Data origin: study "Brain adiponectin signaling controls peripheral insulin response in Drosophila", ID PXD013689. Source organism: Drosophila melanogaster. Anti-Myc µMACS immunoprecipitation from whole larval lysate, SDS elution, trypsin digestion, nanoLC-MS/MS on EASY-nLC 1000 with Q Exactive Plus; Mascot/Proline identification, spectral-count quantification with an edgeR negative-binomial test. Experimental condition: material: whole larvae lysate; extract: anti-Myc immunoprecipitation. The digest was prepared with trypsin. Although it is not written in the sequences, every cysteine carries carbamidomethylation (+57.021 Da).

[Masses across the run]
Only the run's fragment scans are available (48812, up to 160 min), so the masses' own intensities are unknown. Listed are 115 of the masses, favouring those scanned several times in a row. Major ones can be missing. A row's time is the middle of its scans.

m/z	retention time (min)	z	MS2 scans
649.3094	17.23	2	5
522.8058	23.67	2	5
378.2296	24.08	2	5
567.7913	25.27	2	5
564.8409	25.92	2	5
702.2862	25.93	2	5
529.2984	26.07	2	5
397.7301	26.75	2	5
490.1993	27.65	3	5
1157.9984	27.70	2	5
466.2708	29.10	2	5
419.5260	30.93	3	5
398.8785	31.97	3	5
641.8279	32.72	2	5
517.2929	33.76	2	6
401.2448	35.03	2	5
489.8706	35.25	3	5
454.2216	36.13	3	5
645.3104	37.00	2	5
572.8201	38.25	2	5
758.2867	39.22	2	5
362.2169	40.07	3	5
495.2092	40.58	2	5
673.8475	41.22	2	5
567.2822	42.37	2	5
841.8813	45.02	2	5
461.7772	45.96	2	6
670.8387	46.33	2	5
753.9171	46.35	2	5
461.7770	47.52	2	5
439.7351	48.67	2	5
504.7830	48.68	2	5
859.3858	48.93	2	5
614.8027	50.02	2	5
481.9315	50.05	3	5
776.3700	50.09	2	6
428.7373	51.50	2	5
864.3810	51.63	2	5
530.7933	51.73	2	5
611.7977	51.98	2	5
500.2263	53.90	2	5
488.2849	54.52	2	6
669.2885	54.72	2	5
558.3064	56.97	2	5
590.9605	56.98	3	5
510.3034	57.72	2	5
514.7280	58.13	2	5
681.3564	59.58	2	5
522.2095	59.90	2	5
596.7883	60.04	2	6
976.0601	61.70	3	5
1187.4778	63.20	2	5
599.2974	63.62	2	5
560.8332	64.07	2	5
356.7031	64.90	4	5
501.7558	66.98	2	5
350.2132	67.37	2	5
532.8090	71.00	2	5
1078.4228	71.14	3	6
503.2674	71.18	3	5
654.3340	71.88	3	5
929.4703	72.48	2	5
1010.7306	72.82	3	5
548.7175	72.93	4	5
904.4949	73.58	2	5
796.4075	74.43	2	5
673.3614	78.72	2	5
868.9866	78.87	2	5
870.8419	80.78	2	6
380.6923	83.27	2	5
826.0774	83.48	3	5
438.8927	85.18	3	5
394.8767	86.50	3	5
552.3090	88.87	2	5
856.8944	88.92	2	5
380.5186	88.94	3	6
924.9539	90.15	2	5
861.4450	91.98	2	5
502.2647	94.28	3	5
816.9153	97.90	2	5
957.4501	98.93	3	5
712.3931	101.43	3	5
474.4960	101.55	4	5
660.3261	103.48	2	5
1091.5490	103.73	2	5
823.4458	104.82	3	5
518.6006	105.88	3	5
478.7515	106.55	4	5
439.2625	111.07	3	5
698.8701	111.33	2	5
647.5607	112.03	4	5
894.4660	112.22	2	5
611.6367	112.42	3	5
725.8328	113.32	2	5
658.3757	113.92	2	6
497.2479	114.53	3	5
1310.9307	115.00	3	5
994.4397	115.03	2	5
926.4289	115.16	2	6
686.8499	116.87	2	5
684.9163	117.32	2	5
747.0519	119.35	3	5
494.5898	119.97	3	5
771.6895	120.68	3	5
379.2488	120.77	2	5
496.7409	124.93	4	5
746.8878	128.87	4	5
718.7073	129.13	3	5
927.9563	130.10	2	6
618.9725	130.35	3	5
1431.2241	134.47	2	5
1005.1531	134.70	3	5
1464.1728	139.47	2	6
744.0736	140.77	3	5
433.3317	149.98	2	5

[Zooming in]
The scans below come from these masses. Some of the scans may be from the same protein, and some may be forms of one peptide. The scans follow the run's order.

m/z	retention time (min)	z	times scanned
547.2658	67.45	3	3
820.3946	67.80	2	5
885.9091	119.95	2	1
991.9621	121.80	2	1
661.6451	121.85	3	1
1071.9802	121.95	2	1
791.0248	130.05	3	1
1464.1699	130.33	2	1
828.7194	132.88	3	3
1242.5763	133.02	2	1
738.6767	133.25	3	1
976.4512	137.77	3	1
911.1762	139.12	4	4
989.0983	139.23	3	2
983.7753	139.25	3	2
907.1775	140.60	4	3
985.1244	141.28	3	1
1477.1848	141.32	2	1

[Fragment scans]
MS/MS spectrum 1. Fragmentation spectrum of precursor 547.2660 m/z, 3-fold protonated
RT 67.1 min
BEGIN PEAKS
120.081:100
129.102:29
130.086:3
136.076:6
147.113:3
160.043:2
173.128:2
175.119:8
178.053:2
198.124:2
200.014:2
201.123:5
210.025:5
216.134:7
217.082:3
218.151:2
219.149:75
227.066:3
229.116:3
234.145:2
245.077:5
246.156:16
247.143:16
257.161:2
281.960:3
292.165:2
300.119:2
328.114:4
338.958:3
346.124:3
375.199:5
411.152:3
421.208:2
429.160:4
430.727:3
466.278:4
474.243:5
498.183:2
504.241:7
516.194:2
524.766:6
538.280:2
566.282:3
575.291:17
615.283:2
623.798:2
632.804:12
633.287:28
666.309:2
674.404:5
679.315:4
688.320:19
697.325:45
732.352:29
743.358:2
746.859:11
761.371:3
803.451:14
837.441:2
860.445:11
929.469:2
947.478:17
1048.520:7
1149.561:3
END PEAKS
Best match: FVEDTTSKVEEEAR 0.99
From: IP13321p (Dmel\CG15784, Q9W4C1)
Fragment matches: immonium F at 120.081 | y1 at 175.119 | internal SK-H2O at 198.124 | internal VE-CO at 201.123 | internal SK at 216.134 | internal DT at 217.082 | a2 at 219.149 | internal ED-H2O at 227.066 | internal VE at 229.116 | internal ED at 245.077 | y2 at 246.156 | b2 at 247.143 | internal EDT-H2O at 328.114 | internal EDT at 346.124 | y3 at 375.199 | y7^2+ at 430.727 | y8^2+ at 474.243 | y4 at 504.241 | y9^2+ at 524.766 | y10-H2O^2+ at 566.282 | y10^2+ at 575.291 | y11-H2O^2+ at 623.798 | y11^2+ at 632.804 | y5 at 633.287 | y12-H2O^2+ at 688.320 | y12^2+ at 697.325 | y6 at 732.352 | y13^2+ at 746.859 | y7 at 860.445 | y8-H2O at 929.469 | y8 at 947.478 | y9 at 1048.520

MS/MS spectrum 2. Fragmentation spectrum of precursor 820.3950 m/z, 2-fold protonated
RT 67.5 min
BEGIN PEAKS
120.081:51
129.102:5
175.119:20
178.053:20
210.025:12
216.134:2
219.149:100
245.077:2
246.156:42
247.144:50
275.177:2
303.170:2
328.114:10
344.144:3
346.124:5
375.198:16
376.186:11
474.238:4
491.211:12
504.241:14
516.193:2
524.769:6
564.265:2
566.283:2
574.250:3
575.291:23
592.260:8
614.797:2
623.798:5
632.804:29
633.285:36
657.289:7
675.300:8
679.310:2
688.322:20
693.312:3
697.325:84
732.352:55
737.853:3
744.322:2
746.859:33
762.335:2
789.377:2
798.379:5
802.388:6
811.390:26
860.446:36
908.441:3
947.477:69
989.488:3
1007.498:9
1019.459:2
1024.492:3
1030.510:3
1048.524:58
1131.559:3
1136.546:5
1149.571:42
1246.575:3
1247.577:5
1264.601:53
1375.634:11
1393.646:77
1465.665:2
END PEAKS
The same neutral mass as scan 1, at another charge and at about the same time. The peaks in common include scan 1's y8, y8^2+, y9, y9^2+, y10^2+, y11^2+, y12^2+ and y13^2+.
Best match: FVEDTTSKVEEEAR 0.99
From: IP13321p (Dmel\CG15784, Q9W4C1)
Fragment matches: immonium F at 120.081 | y1 at 175.119 | internal SK at 216.134 | a2 at 219.149 | internal ED at 245.077 | y2 at 246.156 | b2 at 247.144 | internal EDT-H2O at 328.114 | internal VED at 344.144 | internal EDT at 346.124 | y3 at 375.198 | b3 at 376.186 | y8^2+ at 474.238 | b4 at 491.211 | y4 at 504.241 | y9^2+ at 524.769 | a5 at 564.265 | y10-H2O^2+ at 566.283 | b5-H2O at 574.250 | y10^2+ at 575.291 | b5 at 592.260 | y11-H2O^2+ at 623.798 | y11^2+ at 632.804 | y5 at 633.285 | b6-H2O at 675.300 | y12-H2O^2+ at 688.322 | b6 at 693.312 | y12^2+ at 697.325 | y6 at 732.352 | y13-H2O^2+ at 737.853 | y13^2+ at 746.859 | b7-H2O at 762.335 | p-H2O^2+ at 811.390 | y7 at 860.446 | b8 at 908.441 | y8 at 947.477 | b9-H2O at 989.488 | b9 at 1007.498 | y9-H2O at 1030.510 | y9 at 1048.524 | y10-H2O at 1131.559 | b10 at 1136.546 | y10 at 1149.571 | b11-H2O at 1247.577 | y11 at 1264.601 | y12-H2O at 1375.634 | y12 at 1393.646 | b13 at 1465.665

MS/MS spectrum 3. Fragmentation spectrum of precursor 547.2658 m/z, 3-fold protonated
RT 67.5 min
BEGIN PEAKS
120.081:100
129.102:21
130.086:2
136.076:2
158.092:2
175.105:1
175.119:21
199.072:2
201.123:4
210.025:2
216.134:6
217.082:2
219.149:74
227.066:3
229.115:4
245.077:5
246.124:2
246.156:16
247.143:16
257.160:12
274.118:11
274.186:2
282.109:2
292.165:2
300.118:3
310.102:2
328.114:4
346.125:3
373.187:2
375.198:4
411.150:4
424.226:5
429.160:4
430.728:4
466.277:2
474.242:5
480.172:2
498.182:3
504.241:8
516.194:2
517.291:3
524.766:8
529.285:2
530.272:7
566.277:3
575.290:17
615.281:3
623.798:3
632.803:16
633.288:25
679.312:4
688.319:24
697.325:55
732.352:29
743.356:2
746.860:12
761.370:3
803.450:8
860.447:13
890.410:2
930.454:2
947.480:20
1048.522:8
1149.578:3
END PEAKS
The same neutral mass as scan 2, at another charge and at about the same time. The peaks in common include scan 2's y8^2+, y9, y9^2+, y10, y10^2+, y11^2+, y12^2+ and y13^2+.
Best match: FVEDTTSKVEEEAR 0.99
From: IP13321p (Dmel\CG15784, Q9W4C1)
Fragment matches: immonium F at 120.081 | y1-NH3 at 158.092 | y1 at 175.119 | internal DT-H2O at 199.072 | internal SK at 216.134 | internal DT at 217.082 | a2 at 219.149 | internal ED-H2O at 227.066 | internal ED at 245.077 | y2 at 246.156 | b2 at 247.143 | internal EDT-H2O at 328.114 | internal EDT at 346.125 | y3 at 375.198 | y7^2+ at 430.728 | y8^2+ at 474.242 | y4 at 504.241 | y9^2+ at 524.766 | y10^2+ at 575.290 | y11-H2O^2+ at 623.798 | y11^2+ at 632.803 | y5 at 633.288 | y12-H2O^2+ at 688.319 | y12^2+ at 697.325 | y6 at 732.352 | y13^2+ at 746.860 | y7 at 860.447 | y8-NH3 at 930.454 | y8 at 947.480 | y9 at 1048.522 | y10 at 1149.578

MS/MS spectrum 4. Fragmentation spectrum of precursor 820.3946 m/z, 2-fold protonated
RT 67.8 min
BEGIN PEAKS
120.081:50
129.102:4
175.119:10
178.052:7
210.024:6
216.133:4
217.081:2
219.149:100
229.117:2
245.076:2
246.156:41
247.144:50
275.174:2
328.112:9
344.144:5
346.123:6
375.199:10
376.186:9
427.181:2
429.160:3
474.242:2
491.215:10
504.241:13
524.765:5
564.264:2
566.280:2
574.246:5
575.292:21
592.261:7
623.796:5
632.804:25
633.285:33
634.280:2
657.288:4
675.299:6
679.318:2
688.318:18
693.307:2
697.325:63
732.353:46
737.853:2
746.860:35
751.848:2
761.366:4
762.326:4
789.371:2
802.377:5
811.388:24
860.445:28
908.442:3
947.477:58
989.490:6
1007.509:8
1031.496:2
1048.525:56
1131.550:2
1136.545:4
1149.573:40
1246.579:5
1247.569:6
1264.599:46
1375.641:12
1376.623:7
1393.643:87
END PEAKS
The same precursor as scan 2 and at about the same time. Shared peaks include scan 2's y9^2+, y10, y10^2+, y11, y11^2+, y12, y12^2+ and y13^2+.
Best match: FVEDTTSKVEEEAR 0.99
From: IP13321p (Dmel\CG15784, Q9W4C1)
Fragment matches: immonium F at 120.081 | y1 at 175.119 | internal SK at 216.133 | internal DT at 217.081 | a2 at 219.149 | internal VE at 229.117 | internal ED at 245.076 | y2 at 246.156 | b2 at 247.144 | internal EDT-H2O at 328.112 | internal VED at 344.144 | internal EDT at 346.123 | y3 at 375.199 | b3 at 376.186 | y8^2+ at 474.242 | b4 at 491.215 | y4 at 504.241 | y9^2+ at 524.765 | a5 at 564.264 | y10-H2O^2+ at 566.280 | b5-H2O at 574.246 | y10^2+ at 575.292 | b5 at 592.261 | y11-H2O^2+ at 623.796 | y11^2+ at 632.804 | y5 at 633.285 | b6-H2O at 675.299 | y12-H2O^2+ at 688.318 | b6 at 693.307 | y12^2+ at 697.325 | y6 at 732.353 | y13-H2O^2+ at 737.853 | y13^2+ at 746.860 | b7-H2O at 762.326 | p-H2O^2+ at 811.388 | y7 at 860.445 | b8 at 908.442 | y8 at 947.477 | b9-H2O at 989.490 | b9 at 1007.509 | y9-NH3 at 1031.496 | y9 at 1048.525 | b10 at 1136.545 | y10 at 1149.573 | y11-H2O at 1246.579 | b11-H2O at 1247.569 | y11 at 1264.599 | y12-H2O at 1375.641 | b12-H2O at 1376.623 | y12 at 1393.643

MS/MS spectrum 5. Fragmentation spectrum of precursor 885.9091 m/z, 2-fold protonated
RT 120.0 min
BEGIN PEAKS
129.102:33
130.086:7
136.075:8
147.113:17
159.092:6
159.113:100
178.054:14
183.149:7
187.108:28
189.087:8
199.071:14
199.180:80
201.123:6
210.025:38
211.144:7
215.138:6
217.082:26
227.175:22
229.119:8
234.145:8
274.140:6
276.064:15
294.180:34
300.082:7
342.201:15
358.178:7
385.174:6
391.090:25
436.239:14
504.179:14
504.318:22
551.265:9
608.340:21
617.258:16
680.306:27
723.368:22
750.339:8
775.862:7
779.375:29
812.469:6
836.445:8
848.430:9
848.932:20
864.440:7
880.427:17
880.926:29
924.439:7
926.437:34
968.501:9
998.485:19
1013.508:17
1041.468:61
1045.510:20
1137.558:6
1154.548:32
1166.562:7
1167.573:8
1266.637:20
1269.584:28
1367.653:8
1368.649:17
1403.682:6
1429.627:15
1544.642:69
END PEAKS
Best match: LIDCDIDFVEDTTSK 0.99
From: IP13321p (Dmel\CG15784, Q9W4C1)
Fragment matches: y1-H2O at 129.102 | y1-NH3 at 130.086 | y1 at 147.113 | a2 at 199.180 | b2 at 227.175 | y2 at 234.145 | b3 at 342.201 | internal DCD at 391.090 | y4 at 436.239 | y5 at 551.265 | b5 at 617.258 | y6 at 680.306 | y7 at 779.375 | y8 at 926.437 | y9 at 1041.468 | y10 at 1154.548 | y11 at 1269.584 | y12 at 1429.627 | y13 at 1544.642

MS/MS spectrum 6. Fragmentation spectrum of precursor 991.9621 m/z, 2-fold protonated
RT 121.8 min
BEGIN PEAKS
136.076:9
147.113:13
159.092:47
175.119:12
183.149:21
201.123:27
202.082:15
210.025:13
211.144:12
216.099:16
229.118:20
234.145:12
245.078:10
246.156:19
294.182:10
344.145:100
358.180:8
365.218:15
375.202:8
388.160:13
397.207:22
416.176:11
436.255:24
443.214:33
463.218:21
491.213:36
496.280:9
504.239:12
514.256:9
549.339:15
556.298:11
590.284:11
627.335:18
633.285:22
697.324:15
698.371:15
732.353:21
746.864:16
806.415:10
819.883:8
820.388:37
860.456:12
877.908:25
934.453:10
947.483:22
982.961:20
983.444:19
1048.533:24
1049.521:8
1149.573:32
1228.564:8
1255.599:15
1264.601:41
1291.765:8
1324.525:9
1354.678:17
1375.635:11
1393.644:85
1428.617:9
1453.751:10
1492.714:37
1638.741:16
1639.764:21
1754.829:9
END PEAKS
Compared with scan 1, this peptide measures about 343.13 Da heavier. Recurring here: that scan's y4, y5, y6, y7, y8, y9, y12^2+ and y13^2+. Moved by the same mass: that scan's b2 to 590.284 (b5 here).
Best match: DIDFVEDTTSKVEEEAR 0.99
From: IP13321p (Dmel\CG15784, Q9W4C1)
Fragment matches: y1 at 175.119 | a2 at 201.123 | b2 at 229.118 | internal ED at 245.078 | y2 at 246.156 | b3 at 344.145 | y3 at 375.202 | a4 at 463.218 | b4 at 491.213 | y4 at 504.239 | b5 at 590.284 | y5 at 633.285 | y12^2+ at 697.324 | y6 at 732.353 | y13^2+ at 746.864 | y14^2+ at 820.388 | y7 at 860.456 | y15^2+ at 877.908 | y16^2+ at 934.453 | y8 at 947.483 | p-H2O^2+ at 982.961 | p-NH3^2+ at 983.444 | y9 at 1048.533 | y10 at 1149.573 | y11 at 1264.601 | y12-H2O at 1375.635 | y12 at 1393.644 | y13 at 1492.714 | y14 at 1639.764 | y15 at 1754.829

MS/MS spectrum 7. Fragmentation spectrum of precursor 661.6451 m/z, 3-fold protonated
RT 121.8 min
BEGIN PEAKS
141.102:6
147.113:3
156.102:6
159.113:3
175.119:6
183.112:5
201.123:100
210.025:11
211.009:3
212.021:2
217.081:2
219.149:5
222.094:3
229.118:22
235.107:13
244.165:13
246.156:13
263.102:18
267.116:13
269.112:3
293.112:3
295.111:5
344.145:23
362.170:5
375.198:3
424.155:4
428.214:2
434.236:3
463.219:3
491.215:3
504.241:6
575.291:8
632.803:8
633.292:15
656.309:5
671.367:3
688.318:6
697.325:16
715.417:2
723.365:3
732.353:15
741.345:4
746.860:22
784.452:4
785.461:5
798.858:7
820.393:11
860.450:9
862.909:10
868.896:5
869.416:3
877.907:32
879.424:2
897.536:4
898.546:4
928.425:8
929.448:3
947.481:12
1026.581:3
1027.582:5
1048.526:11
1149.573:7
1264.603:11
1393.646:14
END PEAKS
Same neutral mass as scan 6, in a different charge state and at about the same time. The peaks in common include scan 6's y9, y10, y11, y12, y12^2+, y13^2+, y14^2+ and y15^2+.
Best match: DIDFVEDTTSKVEEEAR 0.99
From: IP13321p (Dmel\CG15784, Q9W4C1)
Fragment matches: y1 at 175.119 | a2 at 201.123 | internal DT at 217.081 | b2 at 229.118 | internal DF-CO at 235.107 | y2 at 246.156 | internal DF at 263.102 | b3 at 344.145 | internal DFV at 362.170 | y3 at 375.198 | a4 at 463.219 | b4 at 491.215 | y4 at 504.241 | y10^2+ at 575.291 | y11^2+ at 632.803 | y12-H2O^2+ at 688.318 | y12^2+ at 697.325 | y6 at 732.353 | y13^2+ at 746.860 | y14^2+ at 820.393 | y7 at 860.450 | y15-H2O^2+ at 868.896 | y15^2+ at 877.907 | y8 at 947.481 | y9 at 1048.526 | y10 at 1149.573 | y11 at 1264.603 | y12 at 1393.646

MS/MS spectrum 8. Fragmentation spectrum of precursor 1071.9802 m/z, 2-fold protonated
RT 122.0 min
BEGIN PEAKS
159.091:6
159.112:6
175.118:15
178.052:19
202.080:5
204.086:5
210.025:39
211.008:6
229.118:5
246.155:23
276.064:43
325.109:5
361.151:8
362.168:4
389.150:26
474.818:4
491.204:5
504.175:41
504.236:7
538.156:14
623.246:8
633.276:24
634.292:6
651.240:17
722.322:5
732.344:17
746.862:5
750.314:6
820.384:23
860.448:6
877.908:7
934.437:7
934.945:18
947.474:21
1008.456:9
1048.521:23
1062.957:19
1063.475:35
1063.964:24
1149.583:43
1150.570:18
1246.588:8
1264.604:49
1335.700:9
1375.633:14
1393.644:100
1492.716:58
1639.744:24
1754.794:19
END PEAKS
Against scan 7, this peptide measures about 160.03 Da heavier. Recurring here: that scan's y8, y9, y10, y11, y12, y13^2+, y14^2+ and y15^2+. Moved by the same mass: that scan's b2 to 389.150 (b3 here), b3 to 504.175 (b4 here), b4 to 651.240 (b5 here).
Best match: CDIDFVEDTTSKVEEEAR 0.99
From: IP13321p (Dmel\CG15784, Q9W4C1)
Fragment matches: y1 at 175.118 | internal DI at 229.118 | y2 at 246.155 | b2 at 276.064 | a3 at 361.151 | internal DFV at 362.168 | b3 at 389.150 | b4 at 504.175 | y4 at 504.236 | a5 at 623.246 | y5 at 633.276 | b5 at 651.240 | y6 at 732.344 | y13^2+ at 746.862 | b6 at 750.314 | y14^2+ at 820.384 | y7 at 860.448 | y15^2+ at 877.908 | y16^2+ at 934.437 | y8 at 947.474 | y9 at 1048.521 | p-H2O^2+ at 1062.957 | p-NH3^2+ at 1063.475 | y10 at 1149.583 | y11-H2O at 1246.588 | y11 at 1264.604 | y12-H2O at 1375.633 | y12 at 1393.644 | y13 at 1492.716 | b14 at 1639.744 | y15 at 1754.794

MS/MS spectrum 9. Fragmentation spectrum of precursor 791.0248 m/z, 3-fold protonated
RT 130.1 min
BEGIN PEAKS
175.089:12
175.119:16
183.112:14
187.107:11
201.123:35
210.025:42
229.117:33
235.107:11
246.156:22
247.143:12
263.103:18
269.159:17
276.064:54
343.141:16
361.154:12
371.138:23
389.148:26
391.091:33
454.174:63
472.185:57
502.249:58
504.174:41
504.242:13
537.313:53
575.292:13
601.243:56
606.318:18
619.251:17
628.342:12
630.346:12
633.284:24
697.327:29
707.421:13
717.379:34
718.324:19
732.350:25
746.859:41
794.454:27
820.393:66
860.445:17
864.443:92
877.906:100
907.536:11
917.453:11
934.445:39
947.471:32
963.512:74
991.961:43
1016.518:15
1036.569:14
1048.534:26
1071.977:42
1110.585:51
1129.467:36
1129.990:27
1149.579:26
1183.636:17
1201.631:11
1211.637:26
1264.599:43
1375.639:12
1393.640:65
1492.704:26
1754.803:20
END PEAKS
Compared with scan 8, this peptide measures about 228.11 Da heavier. Shared peaks include that scan's y11, y12, y13, y13^2+, y14^2+, y15, y15^2+ and y16^2+. Shifted by that mass: scan 8's b2 to 504.174 (b4 here).
Best match: IDCDIDFVEDTTSKVEEEAR 0.99
From: IP13321p (Dmel\CG15784, Q9W4C1)
Fragment matches: y1 at 175.119 | a2 at 201.123 | b2 at 229.117 | internal DF-CO at 235.107 | y2 at 246.156 | internal FV at 247.143 | internal DF at 263.103 | internal DC at 276.064 | a3 at 361.154 | b3-H2O at 371.138 | b3 at 389.148 | internal DCD at 391.091 | b4 at 504.174 | y4 at 504.242 | y10^2+ at 575.292 | y5 at 633.284 | y12^2+ at 697.327 | y6 at 732.350 | y13^2+ at 746.859 | y14^2+ at 820.393 | y7 at 860.445 | y15^2+ at 877.906 | y16^2+ at 934.445 | y8 at 947.471 | y17^2+ at 991.961 | y9 at 1048.534 | y18^2+ at 1071.977 | y10 at 1149.579 | y11 at 1264.599 | y12-H2O at 1375.639 | y12 at 1393.640 | y13 at 1492.704 | y15 at 1754.803

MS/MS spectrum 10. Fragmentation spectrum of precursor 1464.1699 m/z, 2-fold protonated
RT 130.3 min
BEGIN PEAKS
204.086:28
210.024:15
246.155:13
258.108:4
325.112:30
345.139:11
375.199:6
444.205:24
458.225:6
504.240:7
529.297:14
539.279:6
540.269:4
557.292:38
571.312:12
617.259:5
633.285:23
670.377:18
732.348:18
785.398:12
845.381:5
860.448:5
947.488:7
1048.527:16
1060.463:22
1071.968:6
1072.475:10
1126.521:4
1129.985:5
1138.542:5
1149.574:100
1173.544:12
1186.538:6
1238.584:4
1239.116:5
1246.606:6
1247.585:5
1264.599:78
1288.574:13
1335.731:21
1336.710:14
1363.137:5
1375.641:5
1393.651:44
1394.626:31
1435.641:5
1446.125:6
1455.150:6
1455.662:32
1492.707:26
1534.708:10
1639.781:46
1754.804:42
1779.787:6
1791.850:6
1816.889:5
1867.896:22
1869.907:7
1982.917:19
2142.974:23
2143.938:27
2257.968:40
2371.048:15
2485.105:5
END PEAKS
Relative to scan 9, the neutral mass is about 556.27 Da heavier. The peaks in common include scan 9's y8, y9, y10, y11, y12, y13, y15 and y18^2+. Moved by the same mass: scan 9's b2 to 785.398 (b7 here), b4 to 1060.463 (b9 here).
Best match: VSQELIDCDIDFVEDTTSKVEEEAR 0.99
From: IP13321p (Dmel\CG15784, Q9W4C1)
Fragment matches: y2 at 246.155 | internal QE at 258.108 | internal SQE at 345.139 | y3 at 375.199 | b4 at 444.205 | internal SQEL at 458.225 | y4 at 504.240 | a5 at 529.297 | b5-H2O at 539.279 | b5-NH3 at 540.269 | b5 at 557.292 | y5 at 633.285 | b6 at 670.377 | y6 at 732.348 | b7 at 785.398 | y7 at 860.448 | y8 at 947.488 | y9 at 1048.527 | b9 at 1060.463 | y18^2+ at 1071.968 | y18^2+ M+1 at 1072.475 | y10 at 1149.574 | b10 at 1173.544 | y11-NH3 at 1247.585 | y11 at 1264.599 | b11 at 1288.574 | y12-H2O at 1375.641 | y12 at 1393.651 | b12 at 1435.641 | p-NH3^2+ at 1455.662 | y13 at 1492.707 | b13 at 1534.708 | y14 at 1639.781 | y15 at 1754.804 | y16 at 1867.896 | y17 at 1982.917 | y19 at 2257.968 | y20 at 2371.048

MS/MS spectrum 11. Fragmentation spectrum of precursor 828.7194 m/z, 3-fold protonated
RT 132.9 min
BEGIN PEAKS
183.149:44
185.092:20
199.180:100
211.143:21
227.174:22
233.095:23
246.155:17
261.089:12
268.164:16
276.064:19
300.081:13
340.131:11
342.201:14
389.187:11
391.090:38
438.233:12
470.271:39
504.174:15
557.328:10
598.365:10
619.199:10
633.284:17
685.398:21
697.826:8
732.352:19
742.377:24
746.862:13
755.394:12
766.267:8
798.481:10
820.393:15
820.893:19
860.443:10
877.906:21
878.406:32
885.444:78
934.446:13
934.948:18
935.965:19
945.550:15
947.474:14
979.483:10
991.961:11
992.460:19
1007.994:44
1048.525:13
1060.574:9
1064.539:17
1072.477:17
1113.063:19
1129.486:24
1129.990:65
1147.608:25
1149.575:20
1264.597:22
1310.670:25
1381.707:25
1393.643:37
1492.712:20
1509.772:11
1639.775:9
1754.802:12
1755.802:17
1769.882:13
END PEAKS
Against scan 9, the neutral mass is about 113.08 Da heavier. The peaks in common include that scan's y12, y13, y13^2+, y14^2+, y15, y15^2+, y16^2+ and y17^2+. Moved by the same mass: scan 9's b2 to 342.201 (b3 here).
Best match: LIDCDIDFVEDTTSKVEEEAR 0.99
From: IP13321p (Dmel\CG15784, Q9W4C1)
Fragment matches: a2 at 199.180 | b2 at 227.174 | y2 at 246.155 | b3 at 342.201 | internal DCD at 391.090 | internal IDCD at 504.174 | y5 at 633.284 | y6 at 732.352 | y13^2+ at 746.862 | y14^2+ at 820.393 | y14^2+ M+1 at 820.893 | y7 at 860.443 | y15^2+ at 877.906 | y15^2+ M+1 at 878.406 | y16^2+ at 934.446 | y16^2+ M+1 at 934.948 | y8 at 947.474 | y17^2+ at 991.961 | y17^2+ M+1 at 992.460 | y9 at 1048.525 | y19^2+ at 1129.486 | y10 at 1149.575 | y11 at 1264.597 | y12 at 1393.643 | y13 at 1492.712 | y14 at 1639.775 | y15 at 1754.802 | y15 M+1 at 1755.802

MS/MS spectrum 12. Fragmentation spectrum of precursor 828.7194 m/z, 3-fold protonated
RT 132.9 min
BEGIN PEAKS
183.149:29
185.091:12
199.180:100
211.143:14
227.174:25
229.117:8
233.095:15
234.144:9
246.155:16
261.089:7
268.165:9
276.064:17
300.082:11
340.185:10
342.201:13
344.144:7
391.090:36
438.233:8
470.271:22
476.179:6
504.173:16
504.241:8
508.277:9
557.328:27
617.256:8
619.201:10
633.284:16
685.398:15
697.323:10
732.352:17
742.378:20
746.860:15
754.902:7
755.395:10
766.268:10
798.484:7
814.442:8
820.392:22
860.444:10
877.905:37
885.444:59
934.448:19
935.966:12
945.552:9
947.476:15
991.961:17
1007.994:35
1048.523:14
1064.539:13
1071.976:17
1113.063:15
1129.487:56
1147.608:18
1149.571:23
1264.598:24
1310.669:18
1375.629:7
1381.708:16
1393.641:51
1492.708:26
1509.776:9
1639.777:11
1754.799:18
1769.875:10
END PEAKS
Same precursor as scan 11 and at about the same time. Shared peaks include scan 11's y13^2+, y14, y14^2+, y15, y15^2+, y16^2+, y17^2+ and y19^2+.
Best match: LIDCDIDFVEDTTSKVEEEAR 0.99
From: IP13321p (Dmel\CG15784, Q9W4C1)
Fragment matches: a2 at 199.180 | b2 at 227.174 | internal ID at 229.117 | y2 at 246.155 | internal DC at 276.064 | b3 at 342.201 | internal DID at 344.144 | internal DCD at 391.090 | internal IDCD at 504.173 | y4 at 504.241 | b5 at 617.256 | y5 at 633.284 | y12^2+ at 697.323 | y6 at 732.352 | y13^2+ at 746.860 | y14^2+ at 820.392 | y7 at 860.444 | y15^2+ at 877.905 | y16^2+ at 934.448 | y8 at 947.476 | y17^2+ at 991.961 | y9 at 1048.523 | y18^2+ at 1071.976 | y19^2+ at 1129.487 | y10 at 1149.571 | y11 at 1264.598 | y12-H2O at 1375.629 | y12 at 1393.641 | y13 at 1492.708 | y14 at 1639.777 | y15 at 1754.799

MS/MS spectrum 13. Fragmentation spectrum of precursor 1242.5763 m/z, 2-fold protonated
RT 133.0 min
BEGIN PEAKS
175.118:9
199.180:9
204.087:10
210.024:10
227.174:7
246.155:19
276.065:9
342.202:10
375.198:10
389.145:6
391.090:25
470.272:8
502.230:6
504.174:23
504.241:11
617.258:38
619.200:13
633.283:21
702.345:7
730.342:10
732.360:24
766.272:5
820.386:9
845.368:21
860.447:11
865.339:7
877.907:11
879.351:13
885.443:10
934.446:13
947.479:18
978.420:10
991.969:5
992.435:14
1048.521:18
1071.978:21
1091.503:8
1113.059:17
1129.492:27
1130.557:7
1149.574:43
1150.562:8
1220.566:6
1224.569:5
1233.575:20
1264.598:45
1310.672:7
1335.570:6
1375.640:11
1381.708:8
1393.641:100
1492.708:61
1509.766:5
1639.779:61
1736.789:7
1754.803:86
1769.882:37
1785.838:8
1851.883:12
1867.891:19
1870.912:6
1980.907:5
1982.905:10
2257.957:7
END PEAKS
The same neutral mass as scan 11, in a different charge state and at about the same time. Recurring here: that scan's y13, y14, y14^2+, y15, y15^2+, y16^2+, y17^2+ and y19^2+.
Best match: LIDCDIDFVEDTTSKVEEEAR 0.99
From: IP13321p (Dmel\CG15784, Q9W4C1)
Fragment matches: y1 at 175.118 | a2 at 199.180 | b2 at 227.174 | y2 at 246.155 | internal DC at 276.065 | b3 at 342.202 | y3 at 375.198 | internal IDC at 389.145 | internal DCD at 391.090 | b4 at 502.230 | internal IDCD at 504.174 | y4 at 504.241 | b5 at 617.258 | y5 at 633.283 | a6 at 702.345 | b6 at 730.342 | y6 at 732.360 | y14^2+ at 820.386 | b7 at 845.368 | y7 at 860.447 | y15^2+ at 877.907 | y16^2+ at 934.446 | y8 at 947.479 | y17^2+ at 991.969 | b8 at 992.435 | y9 at 1048.521 | y18^2+ at 1071.978 | b9 at 1091.503 | y19^2+ at 1129.492 | y10 at 1149.574 | p-H2O^2+ at 1233.575 | y11 at 1264.598 | b11 at 1335.570 | y12-H2O at 1375.640 | y12 at 1393.641 | y13 at 1492.708 | y14 at 1639.779 | y15-H2O at 1736.789 | y15 at 1754.803 | b16 at 1851.883 | y16 at 1867.891 | b17 at 1980.907 | y17 at 1982.905 | y19 at 2257.957

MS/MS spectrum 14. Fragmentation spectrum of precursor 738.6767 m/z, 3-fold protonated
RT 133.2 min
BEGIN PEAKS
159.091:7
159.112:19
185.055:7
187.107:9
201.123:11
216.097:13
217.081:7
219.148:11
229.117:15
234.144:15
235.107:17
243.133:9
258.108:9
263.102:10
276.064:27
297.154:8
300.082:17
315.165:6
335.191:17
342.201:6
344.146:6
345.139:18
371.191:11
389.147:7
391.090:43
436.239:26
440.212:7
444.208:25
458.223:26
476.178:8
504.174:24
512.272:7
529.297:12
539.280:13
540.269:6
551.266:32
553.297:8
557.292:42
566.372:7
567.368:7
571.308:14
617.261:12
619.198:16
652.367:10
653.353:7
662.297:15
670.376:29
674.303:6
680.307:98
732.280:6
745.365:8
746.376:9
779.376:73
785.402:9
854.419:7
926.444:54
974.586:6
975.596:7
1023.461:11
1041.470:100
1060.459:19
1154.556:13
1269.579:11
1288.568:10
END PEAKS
Relative to scan 5, the neutral mass is about 443.20 Da heavier. Recurring here: that scan's y4, y5, y6, y7, y8, y9, y10 and y11. Shifted by that mass: that scan's b2 to 670.376 (b6 here), b3 to 785.402 (b7 here), b5 to 1060.459 (b9 here).
Best match: VSQELIDCDIDFVEDTTSK 0.99
From: IP13321p (Dmel\CG15784, Q9W4C1)
Fragment matches: a2 at 159.112 | b2 at 187.107 | internal ID-CO at 201.123 | internal SQ at 216.097 | internal DT at 217.081 | internal ID at 229.117 | y2 at 234.144 | internal DF-CO at 235.107 | internal EL at 243.133 | internal QE at 258.108 | internal DF at 263.102 | internal DC at 276.064 | b3-H2O at 297.154 | b3 at 315.165 | y3 at 335.191 | internal LID at 342.201 | internal DID at 344.146 | internal SQE at 345.139 | internal QEL at 371.191 | internal IDC at 389.147 | internal DCD at 391.090 | y4 at 436.239 | b4 at 444.208 | internal SQEL at 458.223 | internal IDCD at 504.174 | a5 at 529.297 | b5-H2O at 539.280 | b5-NH3 at 540.269 | y5 at 551.266 | b5 at 557.292 | b6-H2O at 652.367 | b6-NH3 at 653.353 | y6-H2O at 662.297 | b6 at 670.376 | y6 at 680.307 | y7 at 779.376 | b7 at 785.402 | y8 at 926.444 | y9-H2O at 1023.461 | y9 at 1041.470 | b9 at 1060.459 | y10 at 1154.556 | y11 at 1269.579 | b11 at 1288.568

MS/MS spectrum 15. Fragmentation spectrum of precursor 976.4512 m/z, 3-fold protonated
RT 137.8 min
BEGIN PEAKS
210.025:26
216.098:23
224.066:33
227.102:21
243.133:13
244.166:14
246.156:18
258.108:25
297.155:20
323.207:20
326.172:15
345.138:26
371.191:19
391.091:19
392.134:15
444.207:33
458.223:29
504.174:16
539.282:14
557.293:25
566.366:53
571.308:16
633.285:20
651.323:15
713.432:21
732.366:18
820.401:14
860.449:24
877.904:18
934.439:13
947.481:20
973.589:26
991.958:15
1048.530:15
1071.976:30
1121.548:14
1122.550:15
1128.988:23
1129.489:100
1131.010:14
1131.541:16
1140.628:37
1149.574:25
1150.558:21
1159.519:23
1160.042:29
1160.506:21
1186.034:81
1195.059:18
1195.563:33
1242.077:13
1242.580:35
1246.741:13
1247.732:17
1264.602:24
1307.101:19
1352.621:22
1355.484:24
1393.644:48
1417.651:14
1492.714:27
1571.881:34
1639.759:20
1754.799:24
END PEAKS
The same neutral mass as scan 10, at another charge, but 7 min later. Shared peaks include that scan's y9, y10, y11, y12, y13, y14, y15 and y18^2+.
Best match: VSQELIDCDIDFVEDTTSKVEEEAR 0.99
From: IP13321p (Dmel\CG15784, Q9W4C1)
Fragment matches: internal SQ at 216.098 | internal EL at 243.133 | y2 at 246.156 | internal QE at 258.108 | b3-H2O at 297.155 | internal SQE at 345.138 | internal QEL at 371.191 | internal DCD at 391.091 | b4 at 444.207 | internal SQEL at 458.223 | internal IDCD at 504.174 | b5-H2O at 539.282 | b5 at 557.293 | y5 at 633.285 | y14^2+ at 820.401 | y7 at 860.449 | y15^2+ at 877.904 | y16^2+ at 934.439 | y8 at 947.481 | y17^2+ at 991.958 | y9 at 1048.530 | y18^2+ at 1071.976 | y19^2+ at 1129.489 | y10 at 1149.574 | y20^2+ at 1186.034 | y21^2+ at 1242.580 | y11 at 1264.602 | y22^2+ at 1307.101 | y12 at 1393.644 | b12-H2O at 1417.651 | y13 at 1492.714 | y14 at 1639.759 | y15 at 1754.799

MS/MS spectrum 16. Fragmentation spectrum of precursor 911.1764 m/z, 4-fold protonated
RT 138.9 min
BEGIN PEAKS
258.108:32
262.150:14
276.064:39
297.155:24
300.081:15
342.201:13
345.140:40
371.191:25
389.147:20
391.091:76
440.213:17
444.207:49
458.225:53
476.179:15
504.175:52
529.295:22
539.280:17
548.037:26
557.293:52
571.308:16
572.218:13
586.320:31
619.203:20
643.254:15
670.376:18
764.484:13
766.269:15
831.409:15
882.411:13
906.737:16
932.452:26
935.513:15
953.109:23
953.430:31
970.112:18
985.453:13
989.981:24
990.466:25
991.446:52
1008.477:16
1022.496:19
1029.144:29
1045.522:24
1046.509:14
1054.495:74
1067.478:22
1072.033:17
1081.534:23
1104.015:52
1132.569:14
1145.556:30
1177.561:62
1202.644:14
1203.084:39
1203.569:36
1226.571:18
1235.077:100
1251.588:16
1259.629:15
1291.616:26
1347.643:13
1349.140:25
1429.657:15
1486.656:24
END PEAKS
Relative to scan 15, this peptide measures about 714.34 Da heavier. Shared peaks include scan 15's b4 and b5. Moved by the same mass, divided by the ion's charge: scan 15's y5 to 1347.643 (y12 here), y14^2+ to 1177.561 (y21^2+ here), y15^2+ to 1235.077 (y22^2+ here), y16^2+ to 1291.616 (y23^2+ here), y17^2+ to 1349.140 (y24^2+ here).
Best match: VSQELIDCDIDFVEDTTSKVEEEARM[Oxidation]PPASSK 0.99
From: IP13321p (Dmel\CG15784, Q9W4C1)
Fragment matches: internal QE at 258.108 | internal DC at 276.064 | y8^3+ at 297.155 | internal LID at 342.201 | internal SQE at 345.140 | internal QEL at 371.191 | internal IDC at 389.147 | internal DCD at 391.091 | internal PPASS at 440.213 | b4 at 444.207 | internal SQEL at 458.225 | internal IDCD at 504.175 | a5 at 529.295 | b5-H2O at 539.280 | b5 at 557.293 | y6 at 586.320 | b6 at 670.376 | y15^2+ at 831.409 | y17^2+ at 932.452 | y25^3+ at 953.109 | y18^2+ at 989.981 | y26^3+ at 991.446 | y19-CH4SO^2+ at 1022.496 | y27^3+ at 1029.144 | y19^2+ at 1054.495 | y20-CH4SO^2+ at 1072.033 | y20^2+ at 1104.015 | y21-CH4SO^2+ at 1145.556 | y21^2+ at 1177.561 | y22-CH4SO^2+ at 1203.084 | b21-H2O^2+ at 1203.569 | y22-NH3^2+ at 1226.571 | y22^2+ at 1235.077 | y23^2+ at 1291.616 | y12 at 1347.643 | y24^2+ at 1349.140 | y13-NH3 at 1429.657 | y26^2+ at 1486.656

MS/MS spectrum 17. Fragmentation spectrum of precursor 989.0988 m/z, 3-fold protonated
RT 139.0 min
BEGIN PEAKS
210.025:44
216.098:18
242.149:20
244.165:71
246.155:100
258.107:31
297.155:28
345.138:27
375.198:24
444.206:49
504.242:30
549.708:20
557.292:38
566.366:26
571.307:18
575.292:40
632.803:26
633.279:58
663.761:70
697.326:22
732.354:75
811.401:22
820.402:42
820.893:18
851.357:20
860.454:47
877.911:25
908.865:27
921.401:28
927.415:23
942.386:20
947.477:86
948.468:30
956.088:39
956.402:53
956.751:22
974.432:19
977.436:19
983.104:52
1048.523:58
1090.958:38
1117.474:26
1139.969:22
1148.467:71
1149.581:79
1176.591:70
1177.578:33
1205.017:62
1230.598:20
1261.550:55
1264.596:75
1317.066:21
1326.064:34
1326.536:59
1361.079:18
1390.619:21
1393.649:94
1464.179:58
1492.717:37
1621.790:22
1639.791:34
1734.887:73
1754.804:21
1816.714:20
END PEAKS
Against scan 15, this peptide measures about 37.94 Da heavier. The peaks in common include that scan's y10, y11, y12, y13, y14, y14^2+, y15 and y15^2+. Shifted by that mass, divided by the ion's charge: scan 15's y18^2+ to 1090.958, y19^2+ to 1148.467, y20^2+ to 1205.017, y21^2+ to 1261.550, y22^2+ to 1326.064.
Best match: VSQELIDCDIDFVEDTTSKVEEEAR plus a calcium ion in place of two protons (+37.947 Da), site not determined 0.90
From: IP13321p (Dmel\CG15784, Q9W4C1)
Fragment matches: internal SQ at 216.098 | y2 at 246.155 | internal QE at 258.107 | b3-H2O at 297.155 | internal SQE at 345.138 | y3 at 375.198 | b4 at 444.206 | y4 at 504.242 | b5 at 557.292 | y10^2+ at 575.292 | y11^2+ at 632.803 | y5 at 633.279 | y12^2+ at 697.326 | y6 at 732.354 | y14-H2O^2+ at 811.401 | y14^2+ at 820.402 | y7 at 860.454 | y15^2+ at 877.911 | b8-H2O at 927.415 | y8 at 947.477 | p-H2O^3+ at 983.104 | y9 at 1048.523 | y18^2+ at 1090.958 | b19^2+ at 1117.474 | y19-NH3^2+ at 1139.969 | y19^2+ at 1148.467 | y10 at 1149.581 | y20^2+ at 1205.017 | y21^2+ at 1261.550 | y11 at 1264.596 | y22-H2O^2+ at 1317.066 | y22^2+ at 1326.064 | b11 at 1326.536 | y12 at 1393.649 | y13 at 1492.717 | y14-H2O at 1621.790 | y14 at 1639.791 | y15 at 1754.804 | b15 at 1816.714

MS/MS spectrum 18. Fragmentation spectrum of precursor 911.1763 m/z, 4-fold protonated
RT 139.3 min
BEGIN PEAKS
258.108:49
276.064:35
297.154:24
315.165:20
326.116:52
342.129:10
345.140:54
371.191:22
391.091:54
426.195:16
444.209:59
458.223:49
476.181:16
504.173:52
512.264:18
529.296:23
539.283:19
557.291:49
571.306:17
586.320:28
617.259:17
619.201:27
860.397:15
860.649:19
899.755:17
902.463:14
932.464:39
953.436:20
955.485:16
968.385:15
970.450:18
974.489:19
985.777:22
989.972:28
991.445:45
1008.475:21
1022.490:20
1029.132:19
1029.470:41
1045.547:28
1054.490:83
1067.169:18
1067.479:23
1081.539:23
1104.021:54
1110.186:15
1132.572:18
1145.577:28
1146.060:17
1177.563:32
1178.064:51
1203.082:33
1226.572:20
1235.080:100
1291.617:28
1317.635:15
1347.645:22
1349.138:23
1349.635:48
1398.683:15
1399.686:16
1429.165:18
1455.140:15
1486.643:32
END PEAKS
The same precursor as scan 16 and at about the same time. Recurring here: scan 16's y20^2+, y21^2+, y22^2+, y23^2+, y24^2+, y26^2+, y26^3+ and y27^3+.
Best match: VSQELIDCDIDFVEDTTSKVEEEARM[Oxidation]PPASSK 0.99
From: IP13321p (Dmel\CG15784, Q9W4C1)
Fragment matches: internal QE at 258.108 | internal DC at 276.064 | y8^3+ at 297.154 | b3 at 315.165 | internal SQE at 345.140 | internal QEL at 371.191 | internal DCD at 391.091 | b4-H2O at 426.195 | b4 at 444.209 | internal SQEL at 458.223 | internal IDCD at 504.173 | a5 at 529.296 | b5-H2O at 539.283 | b5 at 557.291 | y6 at 586.320 | y24^3+ at 899.755 | y17^2+ at 932.464 | b25^3+ at 970.450 | y18^2+ at 989.972 | y26^3+ at 991.445 | y19-CH4SO^2+ at 1022.490 | y27^3+ at 1029.132 | y27^3+ M+1 at 1029.470 | y19^2+ at 1054.490 | y20^2+ at 1104.021 | y21^2+ at 1177.563 | y21^2+ M+1 at 1178.064 | y22-CH4SO^2+ at 1203.082 | y22-NH3^2+ at 1226.572 | y22^2+ at 1235.080 | y23^2+ at 1291.617 | y12 at 1347.645 | y24^2+ at 1349.138 | y24^2+ M+1 at 1349.635 | y25^2+ at 1429.165 | y26^2+ at 1486.643

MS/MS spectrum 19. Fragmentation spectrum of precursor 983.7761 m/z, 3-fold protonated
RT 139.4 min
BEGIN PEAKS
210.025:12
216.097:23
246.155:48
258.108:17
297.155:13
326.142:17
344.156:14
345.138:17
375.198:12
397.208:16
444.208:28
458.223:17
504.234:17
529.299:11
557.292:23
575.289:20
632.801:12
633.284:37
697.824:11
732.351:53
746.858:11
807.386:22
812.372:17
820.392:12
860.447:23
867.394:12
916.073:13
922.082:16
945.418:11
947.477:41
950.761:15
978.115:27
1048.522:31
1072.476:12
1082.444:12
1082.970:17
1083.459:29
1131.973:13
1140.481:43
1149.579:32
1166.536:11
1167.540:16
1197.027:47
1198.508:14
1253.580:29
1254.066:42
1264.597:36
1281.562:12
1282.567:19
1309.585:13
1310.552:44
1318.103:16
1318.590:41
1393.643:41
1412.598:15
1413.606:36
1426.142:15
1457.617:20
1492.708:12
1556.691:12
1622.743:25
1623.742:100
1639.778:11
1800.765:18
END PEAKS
Compared with scan 15, the neutral mass is about 21.97 Da heavier. Shared peaks include scan 15's y8, y9, y10, y11, y12, y13, y14 and y14^2+. Shifted by that mass, divided by the ion's charge: that scan's y18^2+ to 1082.970, y19^2+ to 1140.481, y20^2+ to 1197.027.
Best match: VSQELIDCDIDFVEDTTSKVEEEAR and a sodium ion in place of a proton (+21.982 Da), position not fixed by the fragments 0.90
From: IP13321p (Dmel\CG15784, Q9W4C1)
Fragment matches: internal SQ at 216.097 | y2 at 246.155 | internal QE at 258.108 | b3-H2O at 297.155 | internal SQE at 345.138 | y3 at 375.198 | b4 at 444.208 | internal SQEL at 458.223 | y4 at 504.234 | a5 at 529.299 | b5 at 557.292 | y10^2+ at 575.289 | y11^2+ at 632.801 | y5 at 633.284 | y6 at 732.351 | y13^2+ at 746.858 | y14^2+ at 820.392 | y7 at 860.447 | y8 at 947.477 | y24^3+ at 950.761 | p-NH3^3+ at 978.115 | y9 at 1048.522 | b9 at 1082.444 | y18^2+ at 1082.970 | y19-NH3^2+ at 1131.973 | y19^2+ at 1140.481 | y10 at 1149.579 | y20^2+ at 1197.027 | y11 at 1264.597 | y22-NH3^2+ at 1309.585 | b11 at 1310.552 | y12 at 1393.643 | b12 at 1457.617 | y13 at 1492.708 | b13 at 1556.691 | y14-NH3 at 1622.743 | y14 at 1639.778 | b15 at 1800.765

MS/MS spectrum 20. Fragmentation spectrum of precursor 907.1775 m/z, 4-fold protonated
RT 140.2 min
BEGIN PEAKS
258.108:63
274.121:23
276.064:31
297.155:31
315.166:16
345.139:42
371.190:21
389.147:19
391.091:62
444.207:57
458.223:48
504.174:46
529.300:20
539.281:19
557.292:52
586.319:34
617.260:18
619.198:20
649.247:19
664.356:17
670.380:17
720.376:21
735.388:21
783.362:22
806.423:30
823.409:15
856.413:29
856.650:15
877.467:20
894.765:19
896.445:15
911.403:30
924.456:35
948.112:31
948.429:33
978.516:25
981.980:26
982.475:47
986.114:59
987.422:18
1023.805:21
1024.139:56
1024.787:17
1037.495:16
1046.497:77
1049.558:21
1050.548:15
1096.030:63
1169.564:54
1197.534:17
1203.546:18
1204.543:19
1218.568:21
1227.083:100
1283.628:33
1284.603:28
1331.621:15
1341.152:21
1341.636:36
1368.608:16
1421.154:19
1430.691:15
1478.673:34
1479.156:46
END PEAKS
Against scan 18, the neutral mass is about 16.00 Da lighter. Shared peaks include scan 18's b3, b4, b5 and y6. Moved by the same mass, divided by the ion's charge: scan 18's y12 to 1331.621, y17^2+ to 924.456, y18^2+ to 981.980, y19^2+ to 1046.497, y20^2+ to 1096.030.
Best match: VSQELIDCDIDFVEDTTSKVEEEARMPPASSK 0.99
From: IP13321p (Dmel\CG15784, Q9W4C1)
Fragment matches: internal QE at 258.108 | internal DC at 276.064 | b3-H2O at 297.155 | b3 at 315.166 | internal SQE at 345.139 | internal QEL at 371.190 | internal IDC at 389.147 | internal DCD at 391.091 | b4 at 444.207 | internal SQEL at 458.223 | internal IDCD at 504.174 | a5 at 529.300 | b5-H2O at 539.281 | b5 at 557.292 | y6 at 586.319 | b6 at 670.380 | y15^2+ at 823.409 | y17^2+ at 924.456 | y18^2+ at 981.980 | y18^2+ M+1 at 982.475 | y26^3+ at 986.114 | y27^3+ at 1023.805 | y27^3+ M+1 at 1024.139 | y19-H2O^2+ at 1037.495 | y19^2+ at 1046.497 | y20^2+ at 1096.030 | y21^2+ at 1169.564 | b21-H2O^2+ at 1203.546 | y22-NH3^2+ at 1218.568 | y22^2+ at 1227.083 | y23^2+ at 1283.628 | y12 at 1331.621 | y24^2+ at 1341.152 | b24-NH3^2+ at 1368.608 | y25^2+ at 1421.154 | y13 at 1430.691 | y26^2+ at 1478.673

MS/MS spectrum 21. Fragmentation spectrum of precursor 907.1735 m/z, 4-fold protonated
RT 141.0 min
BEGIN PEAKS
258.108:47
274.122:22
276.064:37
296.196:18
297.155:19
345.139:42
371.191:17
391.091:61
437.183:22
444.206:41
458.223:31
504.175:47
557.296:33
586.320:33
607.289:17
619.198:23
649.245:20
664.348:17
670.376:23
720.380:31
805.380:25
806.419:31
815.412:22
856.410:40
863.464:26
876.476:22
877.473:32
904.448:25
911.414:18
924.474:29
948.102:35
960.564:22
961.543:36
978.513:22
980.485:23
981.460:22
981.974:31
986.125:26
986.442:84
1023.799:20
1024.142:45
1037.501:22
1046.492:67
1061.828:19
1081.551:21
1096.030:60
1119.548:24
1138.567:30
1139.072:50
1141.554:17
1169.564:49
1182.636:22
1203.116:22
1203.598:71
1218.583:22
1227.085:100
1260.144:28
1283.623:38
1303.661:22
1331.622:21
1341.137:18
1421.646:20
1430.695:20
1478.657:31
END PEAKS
The same precursor as scan 20. Shared peaks include scan 20's y20^2+, y21^2+, y22^2+, y23^2+, y24^2+, y26^2+, y26^3+ and y27^3+.
Best match: VSQELIDCDIDFVEDTTSKVEEEARMPPASSK 0.90
From: IP13321p (Dmel\CG15784, Q9W4C1)
Fragment matches: b3-H2O at 297.155 | internal SQE at 345.139 | internal QEL at 371.191 | internal DCD at 391.091 | b4 at 444.206 | internal SQEL at 458.223 | internal IDCD at 504.175 | b5 at 557.296 | y6 at 586.320 | b6 at 670.376 | y17^2+ at 924.474 | y18^2+ at 981.974 | y26^3+ at 986.125 | y27^3+ at 1023.799 | y27^3+ M+1 at 1024.142 | y19-H2O^2+ at 1037.501 | y19^2+ at 1046.492 | y20^2+ at 1096.030 | y21^2+ at 1169.564 | y22-NH3^2+ at 1218.583 | y22^2+ at 1227.085 | y23^2+ at 1283.623 | y12 at 1331.622 | y24^2+ at 1341.137 | y13 at 1430.695 | y26^2+ at 1478.657

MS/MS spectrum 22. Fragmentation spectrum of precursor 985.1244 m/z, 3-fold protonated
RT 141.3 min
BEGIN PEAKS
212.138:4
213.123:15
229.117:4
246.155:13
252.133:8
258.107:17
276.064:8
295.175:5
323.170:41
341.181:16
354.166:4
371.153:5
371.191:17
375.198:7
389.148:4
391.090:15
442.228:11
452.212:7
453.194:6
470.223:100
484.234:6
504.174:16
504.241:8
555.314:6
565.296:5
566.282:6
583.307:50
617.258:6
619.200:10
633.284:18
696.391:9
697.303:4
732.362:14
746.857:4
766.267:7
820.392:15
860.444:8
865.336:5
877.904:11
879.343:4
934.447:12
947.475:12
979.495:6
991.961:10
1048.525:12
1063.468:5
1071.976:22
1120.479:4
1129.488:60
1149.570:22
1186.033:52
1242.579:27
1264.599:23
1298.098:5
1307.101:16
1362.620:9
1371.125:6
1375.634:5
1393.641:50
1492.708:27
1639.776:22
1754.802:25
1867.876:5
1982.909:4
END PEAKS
Relative to scan 15, this peptide measures about 26.02 Da heavier. Recurring here: that scan's y15^2+, y16^2+, y17^2+, y18^2+, y19^2+, y20^2+, y21^2+ and y22^2+. Moved by the same mass: that scan's b4 to 470.223, b5 to 583.307.
Best match: [Delta:H(2)C(2)]-VSQELIDCDIDFVEDTTSKVEEEAR 0.75
From: IP13321p (Dmel\CG15784, Q9W4C1), if the peptide is right
Fragment matches: b2 at 213.123 | internal ID at 229.117 | y2 at 246.155 | internal QE at 258.107 | internal DC at 276.064 | b3-H2O at 323.170 | b3 at 341.181 | internal QEL at 371.191 | y3 at 375.198 | internal IDC at 389.148 | internal DCD at 391.090 | a4 at 442.228 | b4-H2O at 452.212 | b4-NH3 at 453.194 | b4 at 470.223 | internal IDCD at 504.174 | y4 at 504.241 | a5 at 555.314 | b5-H2O at 565.296 | b5-NH3 at 566.282 | b5 at 583.307 | y5 at 633.284 | b6 at 696.391 | y13^2+ at 746.857 | y14^2+ at 820.392 | y7 at 860.444 | y15^2+ at 877.904 | y16^2+ at 934.447 | y8 at 947.475 | y17^2+ at 991.961 | y9 at 1048.525 | y18-NH3^2+ at 1063.468 | y18^2+ at 1071.976 | y19-H2O^2+ at 1120.479 | y19^2+ at 1129.488 | y10 at 1149.570 | y20^2+ at 1186.033 | y21^2+ at 1242.579 | y11 at 1264.599 | y22-H2O^2+ at 1298.098 | y22^2+ at 1307.101 | y23-NH3^2+ at 1362.620 | y23^2+ at 1371.125 | y12-H2O at 1375.634 | y12 at 1393.641 | y13 at 1492.708 | y14 at 1639.776 | y15 at 1754.802 | y16 at 1867.876 | y17 at 1982.909

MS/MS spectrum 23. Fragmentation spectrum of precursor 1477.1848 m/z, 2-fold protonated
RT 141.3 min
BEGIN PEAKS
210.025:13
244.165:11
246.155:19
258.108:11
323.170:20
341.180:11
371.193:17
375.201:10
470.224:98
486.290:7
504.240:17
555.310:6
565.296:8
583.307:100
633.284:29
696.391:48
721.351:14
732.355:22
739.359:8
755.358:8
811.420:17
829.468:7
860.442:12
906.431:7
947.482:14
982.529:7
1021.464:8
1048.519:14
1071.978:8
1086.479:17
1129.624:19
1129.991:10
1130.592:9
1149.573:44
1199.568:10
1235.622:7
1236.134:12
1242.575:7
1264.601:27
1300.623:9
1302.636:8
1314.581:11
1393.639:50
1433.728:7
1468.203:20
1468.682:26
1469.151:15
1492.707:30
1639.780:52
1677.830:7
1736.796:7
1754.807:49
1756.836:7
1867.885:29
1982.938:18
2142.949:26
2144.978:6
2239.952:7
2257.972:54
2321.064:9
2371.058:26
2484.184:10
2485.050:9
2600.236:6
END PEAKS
Relative to scan 15, the neutral mass is about 26.02 Da heavier. Recurring here: scan 15's y10, y11, y12, y13, y14, y15, y18^2+ and y21^2+. Shifted by that mass: scan 15's b4 to 470.224, b5 to 583.307.
Best match: [Delta:H(2)C(2)]-VSQELIDCDIDFVEDTTSKVEEEAR 0.85
From: IP13321p (Dmel\CG15784, Q9W4C1)
Fragment matches: y2 at 246.155 | internal QE at 258.108 | b3-H2O at 323.170 | b3 at 341.180 | internal QEL at 371.193 | y3 at 375.201 | b4 at 470.224 | y4 at 504.240 | a5 at 555.310 | b5-H2O at 565.296 | b5 at 583.307 | y5 at 633.284 | b6 at 696.391 | y6 at 732.355 | b7 at 811.420 | y7 at 860.442 | y8 at 947.482 | y9 at 1048.519 | y18^2+ at 1071.978 | b9 at 1086.479 | y10 at 1149.573 | b10 at 1199.568 | y21^2+ at 1242.575 | y11 at 1264.601 | b11 at 1314.581 | y12 at 1393.639 | p-NH3^2+ at 1468.682 | y13 at 1492.707 | y14 at 1639.780 | y15-H2O at 1736.796 | y15 at 1754.807 | y16 at 1867.885 | y17 at 1982.938 | y18 at 2142.949 | y19-H2O at 2239.952 | y19 at 2257.972 | b20 at 2321.064 | y20 at 2371.058

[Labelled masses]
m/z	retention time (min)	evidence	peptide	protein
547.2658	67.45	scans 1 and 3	FVEDTTSKVEEEAR	IP13321p (Q9W4C1)
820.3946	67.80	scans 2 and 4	FVEDTTSKVEEEAR	IP13321p (Q9W4C1)
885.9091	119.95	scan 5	LIDCDIDFVEDTTSK	IP13321p (Q9W4C1)
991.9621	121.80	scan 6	DIDFVEDTTSKVEEEAR	IP13321p (Q9W4C1)
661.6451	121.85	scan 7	DIDFVEDTTSKVEEEAR	IP13321p (Q9W4C1)
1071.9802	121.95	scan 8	CDIDFVEDTTSKVEEEAR	IP13321p (Q9W4C1)
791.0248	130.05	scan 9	IDCDIDFVEDTTSKVEEEAR	IP13321p (Q9W4C1)
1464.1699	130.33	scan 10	VSQELIDCDIDFVEDTTSKVEEEAR	IP13321p (Q9W4C1)
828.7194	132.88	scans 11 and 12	LIDCDIDFVEDTTSKVEEEAR	IP13321p (Q9W4C1)
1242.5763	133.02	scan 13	LIDCDIDFVEDTTSKVEEEAR	IP13321p (Q9W4C1)
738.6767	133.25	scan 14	VSQELIDCDIDFVEDTTSK	IP13321p (Q9W4C1)
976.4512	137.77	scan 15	VSQELIDCDIDFVEDTTSKVEEEAR	IP13321p (Q9W4C1)
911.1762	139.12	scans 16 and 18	VSQELIDCDIDFVEDTTSKVEEEARM[Oxidation]PPASSK	IP13321p (Q9W4C1)
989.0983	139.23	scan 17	VSQELIDCDIDFVEDTTSKVEEEAR with a calcium ion in place of two protons (+37.947 Da); the site is not settled	IP13321p (Q9W4C1)
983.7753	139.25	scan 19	VSQELIDCDIDFVEDTTSKVEEEAR, carrying a sodium ion in place of a proton (+21.982 Da) at an undetermined site	IP13321p (Q9W4C1)
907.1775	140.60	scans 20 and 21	VSQELIDCDIDFVEDTTSKVEEEARMPPASSK	IP13321p (Q9W4C1)
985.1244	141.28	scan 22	[Delta:H(2)C(2)]-VSQELIDCDIDFVEDTTSKVEEEAR (uncertain)	IP13321p (Q9W4C1), if the peptide is right
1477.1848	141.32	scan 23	[Delta:H(2)C(2)]-VSQELIDCDIDFVEDTTSKVEEEAR	IP13321p (Q9W4C1)

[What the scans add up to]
- Scans 1, 2, 3, 4, 5, 6, 7, 8, 9, 10, 11, 12, 13, 14, 15, 16, 17, 18, 19, 20, 21 and 23: 9 peptides of IP13321p (Dmel\CG15784, Q9W4C1). These scans cover residues 20-51 of its 554 residues. Scan 22 may belong here too.